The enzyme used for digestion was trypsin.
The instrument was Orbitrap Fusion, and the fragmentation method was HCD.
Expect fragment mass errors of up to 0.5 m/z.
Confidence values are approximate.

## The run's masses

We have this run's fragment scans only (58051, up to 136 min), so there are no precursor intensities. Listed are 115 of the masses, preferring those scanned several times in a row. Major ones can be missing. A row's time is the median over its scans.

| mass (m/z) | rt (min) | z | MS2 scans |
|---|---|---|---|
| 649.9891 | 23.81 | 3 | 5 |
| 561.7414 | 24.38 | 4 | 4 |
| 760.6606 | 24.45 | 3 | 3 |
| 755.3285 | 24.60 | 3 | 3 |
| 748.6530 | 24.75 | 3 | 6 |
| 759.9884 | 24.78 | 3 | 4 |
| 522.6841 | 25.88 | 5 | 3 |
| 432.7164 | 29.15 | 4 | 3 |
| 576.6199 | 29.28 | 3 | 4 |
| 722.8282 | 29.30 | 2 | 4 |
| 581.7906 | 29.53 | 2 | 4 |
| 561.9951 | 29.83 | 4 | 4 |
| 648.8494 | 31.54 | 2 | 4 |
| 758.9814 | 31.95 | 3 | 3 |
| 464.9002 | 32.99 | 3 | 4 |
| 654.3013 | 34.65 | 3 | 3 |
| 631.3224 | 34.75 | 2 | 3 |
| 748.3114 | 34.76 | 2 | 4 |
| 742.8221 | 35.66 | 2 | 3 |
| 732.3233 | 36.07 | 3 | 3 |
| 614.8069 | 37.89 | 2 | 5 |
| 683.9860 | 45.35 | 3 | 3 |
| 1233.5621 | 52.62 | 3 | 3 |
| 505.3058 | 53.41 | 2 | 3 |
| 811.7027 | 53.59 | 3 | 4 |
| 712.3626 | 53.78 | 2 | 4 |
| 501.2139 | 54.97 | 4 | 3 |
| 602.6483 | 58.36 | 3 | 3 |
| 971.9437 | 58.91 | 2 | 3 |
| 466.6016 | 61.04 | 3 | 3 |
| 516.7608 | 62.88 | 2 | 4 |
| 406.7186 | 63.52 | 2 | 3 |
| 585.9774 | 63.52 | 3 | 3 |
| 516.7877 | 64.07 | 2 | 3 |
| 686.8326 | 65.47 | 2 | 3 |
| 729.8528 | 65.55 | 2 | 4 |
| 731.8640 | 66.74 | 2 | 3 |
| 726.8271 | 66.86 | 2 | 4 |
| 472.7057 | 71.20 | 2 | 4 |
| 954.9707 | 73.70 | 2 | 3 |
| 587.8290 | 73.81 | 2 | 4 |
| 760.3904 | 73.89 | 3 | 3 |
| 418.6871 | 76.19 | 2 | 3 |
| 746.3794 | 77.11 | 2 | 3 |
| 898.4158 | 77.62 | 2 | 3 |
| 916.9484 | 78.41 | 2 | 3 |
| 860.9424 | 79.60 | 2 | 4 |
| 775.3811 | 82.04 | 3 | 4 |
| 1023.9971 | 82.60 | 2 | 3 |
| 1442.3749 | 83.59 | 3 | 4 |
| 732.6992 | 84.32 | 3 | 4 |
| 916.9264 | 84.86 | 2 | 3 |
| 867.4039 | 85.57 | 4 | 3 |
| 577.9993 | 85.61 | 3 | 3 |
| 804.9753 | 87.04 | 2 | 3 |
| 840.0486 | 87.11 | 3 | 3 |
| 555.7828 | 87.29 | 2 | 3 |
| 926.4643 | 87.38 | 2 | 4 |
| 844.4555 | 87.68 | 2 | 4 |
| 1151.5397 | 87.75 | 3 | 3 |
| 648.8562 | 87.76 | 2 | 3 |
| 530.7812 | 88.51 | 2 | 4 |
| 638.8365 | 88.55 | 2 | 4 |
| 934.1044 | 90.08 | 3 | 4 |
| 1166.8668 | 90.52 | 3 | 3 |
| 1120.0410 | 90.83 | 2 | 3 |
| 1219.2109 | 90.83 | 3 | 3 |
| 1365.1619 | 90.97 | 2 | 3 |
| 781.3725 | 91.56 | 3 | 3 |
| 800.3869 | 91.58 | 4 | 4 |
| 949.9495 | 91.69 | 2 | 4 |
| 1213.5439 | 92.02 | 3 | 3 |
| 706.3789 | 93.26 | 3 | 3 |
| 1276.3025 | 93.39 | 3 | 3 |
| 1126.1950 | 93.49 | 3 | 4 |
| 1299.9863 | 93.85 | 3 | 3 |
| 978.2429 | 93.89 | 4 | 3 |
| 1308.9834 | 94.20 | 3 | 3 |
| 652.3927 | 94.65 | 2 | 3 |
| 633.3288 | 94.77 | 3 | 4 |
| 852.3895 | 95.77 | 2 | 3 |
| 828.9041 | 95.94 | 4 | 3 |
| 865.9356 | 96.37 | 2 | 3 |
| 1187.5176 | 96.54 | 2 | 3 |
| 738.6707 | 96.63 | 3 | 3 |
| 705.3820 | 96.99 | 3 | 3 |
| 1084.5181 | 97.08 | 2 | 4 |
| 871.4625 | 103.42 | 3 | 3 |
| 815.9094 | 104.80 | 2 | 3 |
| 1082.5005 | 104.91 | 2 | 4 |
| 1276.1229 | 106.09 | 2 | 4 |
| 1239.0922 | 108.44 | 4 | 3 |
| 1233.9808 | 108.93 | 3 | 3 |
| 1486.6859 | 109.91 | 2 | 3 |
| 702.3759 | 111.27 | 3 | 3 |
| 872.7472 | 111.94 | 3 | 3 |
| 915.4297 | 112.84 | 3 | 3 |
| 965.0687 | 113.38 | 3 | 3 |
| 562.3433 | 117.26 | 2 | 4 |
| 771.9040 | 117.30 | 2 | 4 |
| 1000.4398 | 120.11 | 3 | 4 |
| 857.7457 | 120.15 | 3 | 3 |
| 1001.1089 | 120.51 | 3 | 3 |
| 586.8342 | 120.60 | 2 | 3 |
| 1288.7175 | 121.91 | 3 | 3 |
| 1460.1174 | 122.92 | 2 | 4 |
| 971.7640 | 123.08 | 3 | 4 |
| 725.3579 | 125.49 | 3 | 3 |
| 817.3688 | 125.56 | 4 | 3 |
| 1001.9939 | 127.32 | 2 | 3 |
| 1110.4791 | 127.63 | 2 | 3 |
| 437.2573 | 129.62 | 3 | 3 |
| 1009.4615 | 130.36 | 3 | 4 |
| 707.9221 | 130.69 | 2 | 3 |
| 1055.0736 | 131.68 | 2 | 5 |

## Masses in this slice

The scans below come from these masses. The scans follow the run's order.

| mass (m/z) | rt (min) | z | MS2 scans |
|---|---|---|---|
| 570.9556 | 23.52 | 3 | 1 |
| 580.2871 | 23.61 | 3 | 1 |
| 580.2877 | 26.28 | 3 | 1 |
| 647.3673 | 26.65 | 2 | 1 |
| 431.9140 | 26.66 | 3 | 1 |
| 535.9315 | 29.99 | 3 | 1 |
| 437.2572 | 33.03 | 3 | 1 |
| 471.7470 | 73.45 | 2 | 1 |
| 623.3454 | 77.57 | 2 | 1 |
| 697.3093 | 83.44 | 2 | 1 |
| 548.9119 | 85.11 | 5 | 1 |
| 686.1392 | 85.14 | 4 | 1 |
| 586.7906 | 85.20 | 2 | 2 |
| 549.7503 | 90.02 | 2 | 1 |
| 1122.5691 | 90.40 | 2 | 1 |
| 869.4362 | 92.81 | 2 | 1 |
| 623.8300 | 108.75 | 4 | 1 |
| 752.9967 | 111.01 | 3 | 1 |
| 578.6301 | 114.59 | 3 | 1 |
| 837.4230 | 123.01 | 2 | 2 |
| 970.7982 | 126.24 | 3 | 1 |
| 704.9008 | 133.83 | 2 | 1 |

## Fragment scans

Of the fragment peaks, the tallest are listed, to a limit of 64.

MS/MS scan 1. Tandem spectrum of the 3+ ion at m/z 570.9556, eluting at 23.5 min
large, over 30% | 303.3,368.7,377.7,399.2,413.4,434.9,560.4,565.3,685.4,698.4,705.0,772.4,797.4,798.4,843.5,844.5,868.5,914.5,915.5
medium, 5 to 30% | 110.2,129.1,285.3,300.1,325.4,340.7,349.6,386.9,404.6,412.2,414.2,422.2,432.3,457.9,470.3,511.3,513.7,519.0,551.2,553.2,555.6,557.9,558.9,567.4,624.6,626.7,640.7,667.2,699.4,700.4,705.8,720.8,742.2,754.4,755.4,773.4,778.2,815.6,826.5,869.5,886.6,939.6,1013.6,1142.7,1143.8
What it could be:
1) RPASVSSSAAVEHEQR, probability 0.99
Annotated peaks: 303.3: y2, 432.3: y3, 698.4: y5, 797.4: y6, 399.2: y6++, 868.5: y7, 434.9: y7++, 939.6: y8, 513.7: y9++, 778.2: y15++, 519.0: y15+++, 325.4: b3, 412.2: b4, 511.3: b5, 685.4: b7, 772.4: b8, 386.9: b8++, 843.5: b9, 422.2: b9++, 914.5: b10, 457.9: b10++, 1013.6: b11, 1142.7: b12, 640.7: b13++, 705.0: b14++, 754.4: b8-H2O, 377.7: b8-H2O++, 413.4: b9-H2O++, 129.1: a1, 285.3: y4++ or y2-H2O, 470.3: y8++ or b14+++, 565.3: precursor-H2O+++, 110.2: imm(H), 699.4: y5 M+1, 755.4: b8-H2O M+1, 773.4: b8 M+1, 798.4: y6 M+1, 844.5: b9 M+1, 869.5: y7 M+1, 915.5: b10 M+1

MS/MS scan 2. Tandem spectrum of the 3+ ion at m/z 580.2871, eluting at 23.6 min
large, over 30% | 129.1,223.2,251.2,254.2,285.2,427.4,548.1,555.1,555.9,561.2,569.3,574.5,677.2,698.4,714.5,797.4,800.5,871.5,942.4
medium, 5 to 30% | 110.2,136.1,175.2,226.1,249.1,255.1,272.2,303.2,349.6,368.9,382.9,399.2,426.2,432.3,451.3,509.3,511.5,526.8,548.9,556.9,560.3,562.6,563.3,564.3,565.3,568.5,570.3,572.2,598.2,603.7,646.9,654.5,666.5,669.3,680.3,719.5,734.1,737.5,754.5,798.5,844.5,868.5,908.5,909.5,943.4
What it could be:
1) RPASVSS[Formyl]SAAVEHEQR, probability 0.35
2) RPASVSSS[Formyl]AAVEHEQR, probability 0.35
3) RPASVS[Formyl]SSAAVEHEQR, probability 0.15
Same sequence; the site is what is uncertain.
Annotated peaks (first sequence): 175.2: y1, 303.2: y2, 432.3: y3, 569.3: y4, 698.4: y5, 797.4: y6, 868.5: y7, 254.2: b2, 800.5: b8, 871.5: b9, 942.4: b10, 654.5: b13++, 680.3: y5-H2O, 427.4: b9-H2O++, 129.1: a1, 226.1: a2, 285.2: y2-H2O or y4++, 574.5: precursor-H2O+++, 110.2: imm(H), 570.3: y4 M+1, 798.5: y6 M+1, 943.4: b10 M+1

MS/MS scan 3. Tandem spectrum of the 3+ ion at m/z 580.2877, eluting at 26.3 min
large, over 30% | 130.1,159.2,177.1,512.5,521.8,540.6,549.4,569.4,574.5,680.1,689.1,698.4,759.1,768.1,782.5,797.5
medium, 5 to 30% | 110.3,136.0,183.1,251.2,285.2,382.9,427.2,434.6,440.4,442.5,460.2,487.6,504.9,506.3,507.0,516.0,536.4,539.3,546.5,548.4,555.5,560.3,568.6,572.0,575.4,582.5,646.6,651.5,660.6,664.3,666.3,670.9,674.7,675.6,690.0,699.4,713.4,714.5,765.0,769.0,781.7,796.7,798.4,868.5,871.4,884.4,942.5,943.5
What it could be:
1) [Formyl]-RPASVSSSAAVEHEQR, probability 0.40
2) RPAS[Formyl]VSSSAAVEHEQR, probability 0.25
Same sequence; the site is what is uncertain.
Annotated peaks (first sequence): 569.4: y4, 698.4: y5, 797.5: y6, 868.5: y7, 177.1: b3++, 440.4: b4, 539.3: b5, 713.4: b7, 871.4: b9, 942.5: b10, 512.5: b11-H2O++, 285.2: y2-H2O or y4++, 574.5: precursor-H2O+++, 110.3: imm(H), 699.4: y5 M+1, 798.4: y6 M+1, 943.5: b10 M+1

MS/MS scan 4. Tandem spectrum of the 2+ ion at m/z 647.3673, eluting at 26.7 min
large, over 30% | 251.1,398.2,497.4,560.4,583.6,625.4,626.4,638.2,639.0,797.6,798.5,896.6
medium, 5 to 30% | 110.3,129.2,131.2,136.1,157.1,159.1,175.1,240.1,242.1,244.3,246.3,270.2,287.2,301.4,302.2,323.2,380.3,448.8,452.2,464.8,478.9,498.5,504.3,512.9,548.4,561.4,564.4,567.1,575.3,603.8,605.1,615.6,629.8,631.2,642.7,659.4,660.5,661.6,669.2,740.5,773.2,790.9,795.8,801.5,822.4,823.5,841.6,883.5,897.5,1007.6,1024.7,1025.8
What it could be:
1) [Formyl]-LQQVGDKPRPK, probability 0.85
Annotated peaks: 244.3: y2, 497.4: y4, 625.4: y5, 740.5: y6, 797.6: y7, 896.6: y8, 448.8: y8++, 1024.7: y9, 512.9: y9++, 270.2: b2, 398.2: b3, 129.2: y1-H2O, 1007.6: y9-NH3, 380.3: b3-H2O, 638.2: precursor-H2O++, 498.5: y4 M+1, 798.5: y7 M+1, 897.5: y8 M+1

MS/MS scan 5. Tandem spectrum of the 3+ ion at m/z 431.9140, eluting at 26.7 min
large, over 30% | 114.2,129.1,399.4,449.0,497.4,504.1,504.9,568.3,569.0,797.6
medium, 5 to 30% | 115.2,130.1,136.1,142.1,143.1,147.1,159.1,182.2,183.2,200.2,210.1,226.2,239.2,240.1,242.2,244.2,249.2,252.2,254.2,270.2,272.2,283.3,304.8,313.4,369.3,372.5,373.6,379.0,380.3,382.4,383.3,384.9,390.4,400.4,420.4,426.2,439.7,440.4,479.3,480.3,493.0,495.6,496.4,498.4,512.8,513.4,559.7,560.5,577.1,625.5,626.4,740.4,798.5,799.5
Same neutral mass as scan 4, in a different charge state and at about the same time. Recurring here: scan 4's b2, y2, y4, y5, y6, y7, y8++ and y9++.
What it could be:
1) [Formyl]-LQQVGDKPRPK, probability 0.90
Annotated peaks: 147.1: y1, 244.2: y2, 400.4: y3, 497.4: y4, 625.5: y5, 313.4: y5++, 740.4: y6, 797.6: y7, 449.0: y8++, 512.8: y9++, 577.1: y10++, 142.1: b1, 270.2: b2, 129.1: y1-H2O, 226.2: y2-H2O, 382.4: y3-H2O, 252.2: b2-H2O, 114.2: a1, 399.4: y7++ or b7++, 479.3: b4-H2O or y4-H2O, 480.3: b4-NH3 or y4-NH3, 426.2: precursor-H2O+++, 498.4: y4 M+1, 626.4: y5 M+1, 798.5: y7 M+1

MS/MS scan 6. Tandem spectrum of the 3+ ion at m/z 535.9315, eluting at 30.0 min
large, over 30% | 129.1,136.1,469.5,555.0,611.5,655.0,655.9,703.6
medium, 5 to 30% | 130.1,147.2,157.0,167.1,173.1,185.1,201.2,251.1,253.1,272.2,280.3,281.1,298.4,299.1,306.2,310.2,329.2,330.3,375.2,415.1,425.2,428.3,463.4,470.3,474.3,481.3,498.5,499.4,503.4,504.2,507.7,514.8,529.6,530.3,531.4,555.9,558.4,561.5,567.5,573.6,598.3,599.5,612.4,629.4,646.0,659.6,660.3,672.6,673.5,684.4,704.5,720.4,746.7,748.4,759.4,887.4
What it could be:
1) LSPSLGESSHHVCPR, probability 0.90
Annotated peaks: 272.2: y2, 375.2: y3, 474.3: y4, 306.2: y5++, 748.4: y6, 555.0: y10++, 655.0: y12++, 703.6: y13++, 469.5: y13+++, 201.2: b2, 298.4: b3, 684.4: b7, 280.3: b3-H2O, 173.1: a2, 611.5: y5 or y11++, 530.3: precursor-H2O+++

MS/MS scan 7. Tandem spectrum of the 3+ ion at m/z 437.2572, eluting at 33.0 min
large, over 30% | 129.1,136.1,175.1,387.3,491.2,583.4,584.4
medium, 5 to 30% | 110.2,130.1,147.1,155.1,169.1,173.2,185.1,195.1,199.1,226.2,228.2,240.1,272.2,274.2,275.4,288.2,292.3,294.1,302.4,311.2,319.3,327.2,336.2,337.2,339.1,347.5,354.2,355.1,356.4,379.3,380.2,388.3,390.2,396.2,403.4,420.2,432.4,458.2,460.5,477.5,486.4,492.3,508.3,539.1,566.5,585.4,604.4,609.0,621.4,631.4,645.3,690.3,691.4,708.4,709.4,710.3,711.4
What it could be:
1) ENINQKPVVLR, probability 0.99
Annotated peaks: 175.1: y1, 288.2: y2, 387.3: y3, 486.4: y4, 583.4: y5, 292.3: y5++, 420.2: y7++, 477.5: y8++, 356.4: y6++ or y9+++, 388.3: y3 M+1, 584.4: y5 M+1

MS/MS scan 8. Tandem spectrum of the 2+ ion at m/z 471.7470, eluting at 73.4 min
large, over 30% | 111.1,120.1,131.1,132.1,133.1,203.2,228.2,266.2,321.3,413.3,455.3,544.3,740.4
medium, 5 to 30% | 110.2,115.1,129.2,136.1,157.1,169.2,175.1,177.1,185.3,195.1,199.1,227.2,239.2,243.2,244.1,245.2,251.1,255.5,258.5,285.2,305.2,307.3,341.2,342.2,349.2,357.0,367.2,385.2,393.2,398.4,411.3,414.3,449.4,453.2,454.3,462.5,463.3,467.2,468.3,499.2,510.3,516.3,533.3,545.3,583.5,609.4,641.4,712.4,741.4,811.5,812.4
What it could be:
1) AGHFMPVAL, probability 0.99
Annotated peaks: 132.1: y1, 203.2: y2, 129.2: b2, 266.2: b3, 413.3: b4, 544.3: b5, 641.4: b6, 321.3: b6++, 740.4: b7, 811.5: b8, 111.1: b2-H2O, 110.2: imm(H), 120.1: imm(F), 414.3: b4 M+1, 545.3: b5 M+1, 741.4: b7 M+1

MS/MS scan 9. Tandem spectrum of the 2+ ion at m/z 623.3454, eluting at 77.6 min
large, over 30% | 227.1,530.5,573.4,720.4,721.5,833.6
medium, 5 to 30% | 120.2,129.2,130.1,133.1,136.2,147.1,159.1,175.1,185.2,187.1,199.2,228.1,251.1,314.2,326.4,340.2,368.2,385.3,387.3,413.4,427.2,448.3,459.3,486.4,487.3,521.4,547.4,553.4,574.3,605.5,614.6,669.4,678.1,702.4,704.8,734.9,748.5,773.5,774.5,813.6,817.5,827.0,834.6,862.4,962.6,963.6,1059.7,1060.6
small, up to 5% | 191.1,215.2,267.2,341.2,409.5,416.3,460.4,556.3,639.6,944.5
What it could be:
1) VSPEIFSTPLR, probability 0.99
Annotated peaks: 175.1: y1, 385.3: y3, 486.4: y4, 573.4: y5, 720.4: y6, 833.6: y7, 962.6: y8, 1059.7: y9, 530.5: y9++, 187.1: b2, 368.2: y3-NH3, 702.4: y6-H2O, 944.5: y8-H2O, 521.4: y9-H2O++, 159.1: a2, 614.6: precursor-H2O++, 120.2: imm(F), 574.3: y5 M+1, 721.5: y6 M+1, 834.6: y7 M+1, 963.6: y8 M+1, 1060.6: y9 M+1

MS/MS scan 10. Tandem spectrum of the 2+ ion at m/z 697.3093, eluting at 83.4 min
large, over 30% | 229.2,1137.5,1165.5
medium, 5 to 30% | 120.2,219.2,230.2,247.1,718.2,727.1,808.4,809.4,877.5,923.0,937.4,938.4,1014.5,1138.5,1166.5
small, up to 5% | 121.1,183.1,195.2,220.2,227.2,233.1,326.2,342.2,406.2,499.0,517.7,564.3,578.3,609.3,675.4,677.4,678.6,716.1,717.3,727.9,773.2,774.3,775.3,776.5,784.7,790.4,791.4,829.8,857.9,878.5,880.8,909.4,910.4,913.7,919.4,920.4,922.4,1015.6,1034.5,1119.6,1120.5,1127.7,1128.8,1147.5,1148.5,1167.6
What it could be:
1) EMFREDEPMPL, probability 0.99
Annotated peaks: 229.2: y2, 564.3: b4, 808.4: b6, 937.4: b7, 1034.5: b8, 1165.5: b9, 675.4: b5-H2O, 790.4: b6-H2O, 919.4: b7-H2O, 1147.5: b9-H2O, 909.4: a7, 1137.5: a9, 120.2: imm(F), 809.4: b6 M+1, 938.4: b7 M+1, 1166.5: b9 M+1

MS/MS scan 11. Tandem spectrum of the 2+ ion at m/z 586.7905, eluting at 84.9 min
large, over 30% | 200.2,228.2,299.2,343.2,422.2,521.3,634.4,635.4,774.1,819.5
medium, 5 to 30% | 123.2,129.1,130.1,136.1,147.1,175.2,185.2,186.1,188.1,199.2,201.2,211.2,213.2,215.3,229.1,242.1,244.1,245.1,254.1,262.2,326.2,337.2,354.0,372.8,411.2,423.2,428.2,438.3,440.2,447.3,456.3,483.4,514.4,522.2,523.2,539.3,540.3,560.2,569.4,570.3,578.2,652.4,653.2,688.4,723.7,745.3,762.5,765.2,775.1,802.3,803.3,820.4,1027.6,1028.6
What it could be:
1) [-17.0265]-QEIGQIVGCSR, probability 0.90
Annotated peaks: 175.2: y1, 262.2: y2, 422.2: y4, 521.3: y5, 634.4: y6, 762.5: y7, 819.5: y8, 411.2: b4, 539.3: b5, 652.4: b6, 244.1: y2-H2O, 745.3: y7-NH3, 337.2: b3-NH3, 213.2: a2, 326.2: a3, 423.2: y4 M+1, 540.3: b5 M+1, 635.4: y6 M+1, 820.4: y8 M+1

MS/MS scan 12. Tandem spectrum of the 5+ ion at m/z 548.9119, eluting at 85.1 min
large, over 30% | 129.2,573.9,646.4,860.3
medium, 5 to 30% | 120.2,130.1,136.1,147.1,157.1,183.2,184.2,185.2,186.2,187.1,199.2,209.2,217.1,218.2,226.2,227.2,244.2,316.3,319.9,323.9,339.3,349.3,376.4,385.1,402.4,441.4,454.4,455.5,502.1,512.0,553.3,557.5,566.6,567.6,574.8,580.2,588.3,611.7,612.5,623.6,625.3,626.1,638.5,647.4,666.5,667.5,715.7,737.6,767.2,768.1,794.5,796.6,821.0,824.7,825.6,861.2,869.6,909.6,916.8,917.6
What it could be:
1) DKPLKDVIIADCGKIEVEKPFAIAK, probability 0.90
Annotated peaks: 147.1: y1, 218.2: y2, 402.4: y4, 646.4: y6, 323.9: y6++, 566.6: y10++, 715.7: y13++, 767.2: y14++, 824.7: y15++, 860.3: y16++, 573.9: y16+++, 916.8: y17++, 244.2: b2, 454.4: b4, 349.3: b6++, 909.6: b8, 455.5: b8++, 129.2: y1-H2O, 226.2: b2-H2O, 512.0: b9++ or y14+++, 796.6: b7 or b15-H2O++, 120.2: imm(F), 647.4: y6 M+1

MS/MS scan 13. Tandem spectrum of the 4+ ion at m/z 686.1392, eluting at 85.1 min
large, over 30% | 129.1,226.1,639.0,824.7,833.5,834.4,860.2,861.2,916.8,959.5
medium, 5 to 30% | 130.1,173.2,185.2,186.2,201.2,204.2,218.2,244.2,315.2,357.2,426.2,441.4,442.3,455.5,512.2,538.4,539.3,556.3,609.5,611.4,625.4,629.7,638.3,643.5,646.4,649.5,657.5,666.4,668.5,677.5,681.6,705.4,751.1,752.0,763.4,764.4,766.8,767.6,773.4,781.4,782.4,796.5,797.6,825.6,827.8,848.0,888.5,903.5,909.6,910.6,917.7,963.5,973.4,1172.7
What it could be:
1) DKPLKDVIIADCGKIEVEKPFAIAK via the M+1 peak, probability 0.90
Annotated peaks: 218.2: y2, 646.4: y6, 903.5: y8, 766.8: y14++, 824.7: y15++, 860.2: y16++, 916.8: y17++, 973.4: y18++, 763.4: y21+++, 833.5: y23+++, 244.2: b2, 796.5: b7, 909.6: b8, 455.5: b8++, 129.1: y1-H2O, 201.2: y2-NH3, 226.1: b2-H2O, 681.6: precursor-H2O++++, 910.6: b8 M+1

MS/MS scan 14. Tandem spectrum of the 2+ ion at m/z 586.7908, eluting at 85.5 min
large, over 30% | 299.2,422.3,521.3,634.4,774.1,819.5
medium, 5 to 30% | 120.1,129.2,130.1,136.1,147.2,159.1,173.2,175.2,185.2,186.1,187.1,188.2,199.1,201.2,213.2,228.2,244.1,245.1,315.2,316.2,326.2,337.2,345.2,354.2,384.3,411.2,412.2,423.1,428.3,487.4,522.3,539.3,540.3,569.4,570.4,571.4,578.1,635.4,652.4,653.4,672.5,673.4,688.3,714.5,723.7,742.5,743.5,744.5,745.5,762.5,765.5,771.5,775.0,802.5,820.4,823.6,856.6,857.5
Same precursor as scan 11. The peaks in common include scan 11's b5, b6, y1, y4, y5, y6, y7 and y8.
What it could be:
1) [-17.0265]-QEIGQIVGCSR, probability 0.90
Annotated peaks: 175.2: y1, 422.3: y4, 521.3: y5, 634.4: y6, 762.5: y7, 819.5: y8, 354.2: b3, 411.2: b4, 539.3: b5, 652.4: b6, 244.1: y2-H2O, 337.2: b3-NH3, 326.2: a3, 578.1: precursor-H2O++, 423.1: y4 M+1, 540.3: b5 M+1, 653.4: b6 M+1, 820.4: y8 M+1

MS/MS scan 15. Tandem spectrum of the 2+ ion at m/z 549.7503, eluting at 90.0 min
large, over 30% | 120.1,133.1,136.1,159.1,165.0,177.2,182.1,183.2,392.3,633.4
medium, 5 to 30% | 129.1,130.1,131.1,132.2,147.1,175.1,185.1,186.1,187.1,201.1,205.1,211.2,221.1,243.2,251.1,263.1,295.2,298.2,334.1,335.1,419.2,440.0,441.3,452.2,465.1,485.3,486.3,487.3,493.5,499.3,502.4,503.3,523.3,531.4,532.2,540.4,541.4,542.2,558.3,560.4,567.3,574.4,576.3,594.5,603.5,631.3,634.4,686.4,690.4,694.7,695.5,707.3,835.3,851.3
What it could be:
1) GFEGGQMPLY, probability 0.99
Annotated peaks: 182.1: y1, 295.2: y2, 392.3: y3, 523.3: y4, 205.1: b2, 334.1: b3, 576.3: b6, 707.3: b7, 187.1: b2-H2O, 558.3: b6-H2O, 177.2: a2, 120.1: imm(F), 136.1: imm(Y)

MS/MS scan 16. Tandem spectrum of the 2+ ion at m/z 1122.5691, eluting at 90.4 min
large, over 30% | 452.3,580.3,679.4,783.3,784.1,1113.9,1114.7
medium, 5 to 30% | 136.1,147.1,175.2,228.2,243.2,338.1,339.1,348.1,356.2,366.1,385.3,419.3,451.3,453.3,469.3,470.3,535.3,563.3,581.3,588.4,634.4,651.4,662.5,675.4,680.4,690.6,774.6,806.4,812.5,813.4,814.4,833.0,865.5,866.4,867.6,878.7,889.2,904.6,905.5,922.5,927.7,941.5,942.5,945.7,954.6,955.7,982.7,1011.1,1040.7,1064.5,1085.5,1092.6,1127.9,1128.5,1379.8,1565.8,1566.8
What it could be:
1) [Gln->pyro-Glu]-QLLNQVWGPNAVEHSHYLR, probability 0.99
Annotated peaks: 175.2: y1, 451.3: y3, 588.4: y4, 675.4: y5, 812.5: y6, 941.5: y7, 1040.7: y8, 1379.8: y12, 690.6: y12++, 1565.8: y13, 783.3: y13++, 833.0: y14++, 338.1: b3, 452.3: b4, 580.3: b5, 679.4: b6, 865.5: b7, 922.5: b8, 563.3: b5-NH3, 662.5: b6-NH3, 904.6: b8-H2O, 651.4: a6, 1113.9: precursor-H2O++, 136.1: imm(Y), 581.3: b5 M+1, 680.4: b6 M+1, 813.4: y6 M+1, 866.4: b7 M+1, 942.5: y7 M+1, 1566.8: y13 M+1

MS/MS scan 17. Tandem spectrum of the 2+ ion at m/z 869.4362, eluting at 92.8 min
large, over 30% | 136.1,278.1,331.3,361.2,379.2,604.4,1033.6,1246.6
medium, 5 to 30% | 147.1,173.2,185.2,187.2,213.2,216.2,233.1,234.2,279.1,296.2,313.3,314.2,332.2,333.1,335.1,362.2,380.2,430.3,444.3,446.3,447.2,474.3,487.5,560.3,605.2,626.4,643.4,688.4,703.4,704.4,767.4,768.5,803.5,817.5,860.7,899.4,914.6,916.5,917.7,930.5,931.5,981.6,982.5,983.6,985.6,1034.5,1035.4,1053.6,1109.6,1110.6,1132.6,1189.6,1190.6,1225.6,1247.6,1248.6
What it could be:
1) YNTLGGVCLNVGCIPSK, probability 0.90
Annotated peaks: 147.1: y1, 234.2: y2, 331.3: y3, 444.3: y4, 604.4: y6, 703.4: y7, 817.5: y8, 930.5: y9, 1033.6: y10, 1132.6: y11, 1189.6: y12, 1246.6: y13, 278.1: b2, 379.2: b3, 216.2: y2-H2O, 313.3: y3-H2O, 314.2: y3-NH3, 361.2: b3-H2O, 474.3: b4-H2O, 688.4: b7-NH3, 860.7: precursor-H2O++, 380.2: b3 M+1, 605.2: y6 M+1, 931.5: y9 M+1, 1034.5: y10 M+1, 1190.6: y12 M+1, 1247.6: y13 M+1

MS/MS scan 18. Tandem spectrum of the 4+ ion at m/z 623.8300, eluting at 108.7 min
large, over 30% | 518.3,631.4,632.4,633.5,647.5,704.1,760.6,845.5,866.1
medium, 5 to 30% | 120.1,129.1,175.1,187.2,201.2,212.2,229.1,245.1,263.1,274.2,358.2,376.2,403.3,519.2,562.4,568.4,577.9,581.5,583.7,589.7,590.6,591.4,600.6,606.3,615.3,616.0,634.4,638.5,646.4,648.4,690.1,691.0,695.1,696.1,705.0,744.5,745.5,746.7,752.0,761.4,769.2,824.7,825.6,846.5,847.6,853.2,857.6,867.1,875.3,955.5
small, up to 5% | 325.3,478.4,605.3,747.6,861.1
What it could be:
1) DLEKEQQHDGLLLQTILDEVR, probability 0.99
Annotated peaks: 175.1: y1, 274.2: y2, 403.3: y3, 518.3: y4, 631.4: y5, 744.5: y6, 845.5: y7, 600.6: y10++, 229.1: b2, 358.2: b3, 615.3: b5, 562.4: b9++, 590.6: b10++, 647.5: b11++, 704.1: b12++, 760.6: b13++, 824.7: b14++, 955.5: y8-H2O, 638.5: b11-H2O++, 866.1: b15-H2O++, 201.2: a2, 875.3: b15++ or y15++, 519.2: y4 M+1, 632.4: y5 M+1, 745.5: y6 M+1, 846.5: y7 M+1

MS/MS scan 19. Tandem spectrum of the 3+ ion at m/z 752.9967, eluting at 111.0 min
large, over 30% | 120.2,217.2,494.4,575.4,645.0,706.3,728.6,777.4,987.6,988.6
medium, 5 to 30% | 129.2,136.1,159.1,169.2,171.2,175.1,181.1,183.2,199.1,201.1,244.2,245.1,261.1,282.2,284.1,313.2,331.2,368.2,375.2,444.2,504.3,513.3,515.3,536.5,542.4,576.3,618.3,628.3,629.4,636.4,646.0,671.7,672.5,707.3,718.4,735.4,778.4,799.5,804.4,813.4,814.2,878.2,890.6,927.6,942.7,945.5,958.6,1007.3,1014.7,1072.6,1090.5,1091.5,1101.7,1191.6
What it could be:
1) ENSMACVSFPTCPLAMAEAER, probability 0.90
Annotated peaks: 175.1: y1, 375.2: y3, 504.3: y4, 575.4: y5, 706.3: y6, 777.4: y7, 890.6: y8, 987.6: y9, 494.4: y9++, 1090.5: y10, 1191.6: y11, 645.0: y12++, 244.2: b2, 331.2: b3, 735.4: b7, 1072.6: y10-H2O, 313.2: b3-H2O, 444.2: b4-H2O, 515.3: b5-H2O, 618.3: b6-H2O, 804.4: b8-H2O, 718.4: y13++ or b7-NH3, 120.2: imm(F), 576.3: y5 M+1, 707.3: y6 M+1, 778.4: y7 M+1, 988.6: y9 M+1, 1091.5: y10 M+1

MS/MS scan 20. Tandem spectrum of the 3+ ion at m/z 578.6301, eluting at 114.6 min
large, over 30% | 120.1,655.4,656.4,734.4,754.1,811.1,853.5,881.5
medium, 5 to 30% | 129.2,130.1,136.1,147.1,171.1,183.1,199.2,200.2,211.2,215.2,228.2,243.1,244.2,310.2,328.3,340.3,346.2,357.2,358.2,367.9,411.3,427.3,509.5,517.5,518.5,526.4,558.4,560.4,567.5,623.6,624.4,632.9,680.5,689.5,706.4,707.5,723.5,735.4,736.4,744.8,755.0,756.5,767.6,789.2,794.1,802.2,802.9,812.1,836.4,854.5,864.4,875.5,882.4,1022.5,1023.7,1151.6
What it could be:
1) LNELLEFPTPFTYK + a sodium ion in place of a proton (+21.982 Da) (site open), probability 0.90
Annotated peaks: 147.1: y1, 310.2: y2, 411.3: y3, 558.4: y4, 655.4: y5, 328.3: y5++, 756.5: y6, 853.5: y7, 427.3: y7++, 1151.6: y9, 632.9: y10++, 689.5: y11++, 754.1: y12++, 811.1: y13++, 228.2: b2, 357.2: b3, 734.4: b6, 881.5: b7, 129.2: y1-H2O, 836.4: y7-NH3, 211.2: b2-NH3, 706.4: a6, 120.1: imm(F), 136.1: imm(Y), 656.4: y5 M+1, 735.4: b6 M+1, 854.5: y7 M+1, 882.4: b7 M+1

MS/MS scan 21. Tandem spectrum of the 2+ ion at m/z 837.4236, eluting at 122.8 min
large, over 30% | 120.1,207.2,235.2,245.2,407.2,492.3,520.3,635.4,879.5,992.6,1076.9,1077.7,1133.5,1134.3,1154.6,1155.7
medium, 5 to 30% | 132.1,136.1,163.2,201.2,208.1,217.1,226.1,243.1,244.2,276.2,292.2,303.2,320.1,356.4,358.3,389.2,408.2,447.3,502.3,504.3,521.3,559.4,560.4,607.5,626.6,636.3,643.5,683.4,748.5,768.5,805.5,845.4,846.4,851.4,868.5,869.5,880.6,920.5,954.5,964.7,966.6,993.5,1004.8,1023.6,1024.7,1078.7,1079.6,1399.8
What it could be:
1) SFGDIPLVHGMPFISG, probability 0.99
Annotated peaks: 163.2: y2, 276.2: y3, 845.4: y8, 1154.6: y11, 235.2: b2, 292.2: b3, 407.2: b4, 966.6: b9, 1023.6: b10, 626.6: b12++, 217.1: b2-H2O, 389.2: b4-H2O, 207.2: a2, 492.3: a5, 502.3: b5-H2O or y5-H2O, 520.3: y5 or b5, 120.1: imm(F), 408.2: b4 M+1, 846.4: y8 M+1, 1155.7: y11 M+1

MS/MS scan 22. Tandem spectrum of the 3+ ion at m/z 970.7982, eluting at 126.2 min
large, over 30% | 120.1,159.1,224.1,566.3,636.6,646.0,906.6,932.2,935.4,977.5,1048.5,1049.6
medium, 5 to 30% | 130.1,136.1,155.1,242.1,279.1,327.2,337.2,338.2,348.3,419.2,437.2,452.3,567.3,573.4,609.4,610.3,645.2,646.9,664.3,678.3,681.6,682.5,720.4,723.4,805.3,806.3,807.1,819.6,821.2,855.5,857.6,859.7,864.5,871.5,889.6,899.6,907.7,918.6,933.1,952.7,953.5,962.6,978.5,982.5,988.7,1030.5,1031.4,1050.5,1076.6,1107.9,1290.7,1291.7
What it could be:
1) EAGCSSETGLLPGSIFAPSGANSLLDMASK, probability 0.90
Annotated peaks: 864.5: y8, 1290.7: y13, 646.0: y13++, 681.6: y14++, 932.2: y19++, 988.7: y20++, 935.4: b10, 1048.5: b11, 859.7: b18++, 419.2: y4-NH3, 1030.5: b11-H2O, 664.3: y6 or b7, 120.1: imm(F), 1031.4: b11-H2O M+1

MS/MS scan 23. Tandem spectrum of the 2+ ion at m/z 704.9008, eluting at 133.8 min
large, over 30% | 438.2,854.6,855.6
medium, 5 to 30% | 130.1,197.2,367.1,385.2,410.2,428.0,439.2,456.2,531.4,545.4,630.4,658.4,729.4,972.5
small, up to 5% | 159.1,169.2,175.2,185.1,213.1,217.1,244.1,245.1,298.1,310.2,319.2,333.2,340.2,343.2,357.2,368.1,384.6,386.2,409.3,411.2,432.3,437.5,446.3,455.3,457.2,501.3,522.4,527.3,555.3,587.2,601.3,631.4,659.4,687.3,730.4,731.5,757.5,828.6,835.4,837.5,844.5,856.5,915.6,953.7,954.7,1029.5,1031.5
What it could be:
1) [Gln->pyro-Glu]-QWSAVPVIVLSAR, probability 0.99
Annotated peaks: 175.2: y1, 333.2: y3, 446.3: y4, 545.4: y5, 658.4: y6, 757.5: y7, 854.6: y8, 428.0: y8++, 953.7: y9, 298.1: b2, 385.2: b3, 456.2: b4, 555.3: b5, 367.1: b3-H2O, 438.2: b4-H2O, 357.2: a3, 159.1: imm(W), 386.2: b3 M+1, 457.2: b4 M+1, 659.4: y6 M+1, 855.6: y8 M+1, 954.7: y9 M+1

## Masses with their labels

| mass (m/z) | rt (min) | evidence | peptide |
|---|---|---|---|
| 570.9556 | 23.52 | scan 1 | RPASVSSSAAVEHEQR |
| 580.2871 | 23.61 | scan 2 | RPASVSS[Formyl]SAAVEHEQR (site uncertain) |
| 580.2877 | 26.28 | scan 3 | [Formyl]-RPASVSSSAAVEHEQR (only a guess) |
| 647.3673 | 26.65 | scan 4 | [Formyl]-LQQVGDKPRPK |
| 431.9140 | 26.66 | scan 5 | [Formyl]-LQQVGDKPRPK |
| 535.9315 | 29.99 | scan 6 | LSPSLGESSHHVCPR |
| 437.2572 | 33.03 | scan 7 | ENINQKPVVLR |
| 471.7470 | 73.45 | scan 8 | AGHFMPVAL |
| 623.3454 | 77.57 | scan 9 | VSPEIFSTPLR |
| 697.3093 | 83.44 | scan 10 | EMFREDEPMPL |
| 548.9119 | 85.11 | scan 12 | DKPLKDVIIADCGKIEVEKPFAIAK |
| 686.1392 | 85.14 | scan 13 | DKPLKDVIIADCGKIEVEKPFAIAK via the M+1 peak |
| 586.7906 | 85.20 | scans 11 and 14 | [-17.0265]-QEIGQIVGCSR |
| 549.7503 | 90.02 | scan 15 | GFEGGQMPLY |
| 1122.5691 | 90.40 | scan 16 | [Gln->pyro-Glu]-QLLNQVWGPNAVEHSHYLR |
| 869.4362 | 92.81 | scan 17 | YNTLGGVCLNVGCIPSK |
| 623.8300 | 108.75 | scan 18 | DLEKEQQHDGLLLQTILDEVR |
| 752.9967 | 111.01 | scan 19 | ENSMACVSFPTCPLAMAEAER |
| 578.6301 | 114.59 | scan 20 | LNELLEFPTPFTYK with a sodium ion in place of a proton (+21.982 Da); the site is not settled |
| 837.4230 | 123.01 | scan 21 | SFGDIPLVHGMPFISG |
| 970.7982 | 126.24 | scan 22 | EAGCSSETGLLPGSIFAPSGANSLLDMASK |
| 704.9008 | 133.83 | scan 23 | [Gln->pyro-Glu]-QWSAVPVIVLSAR |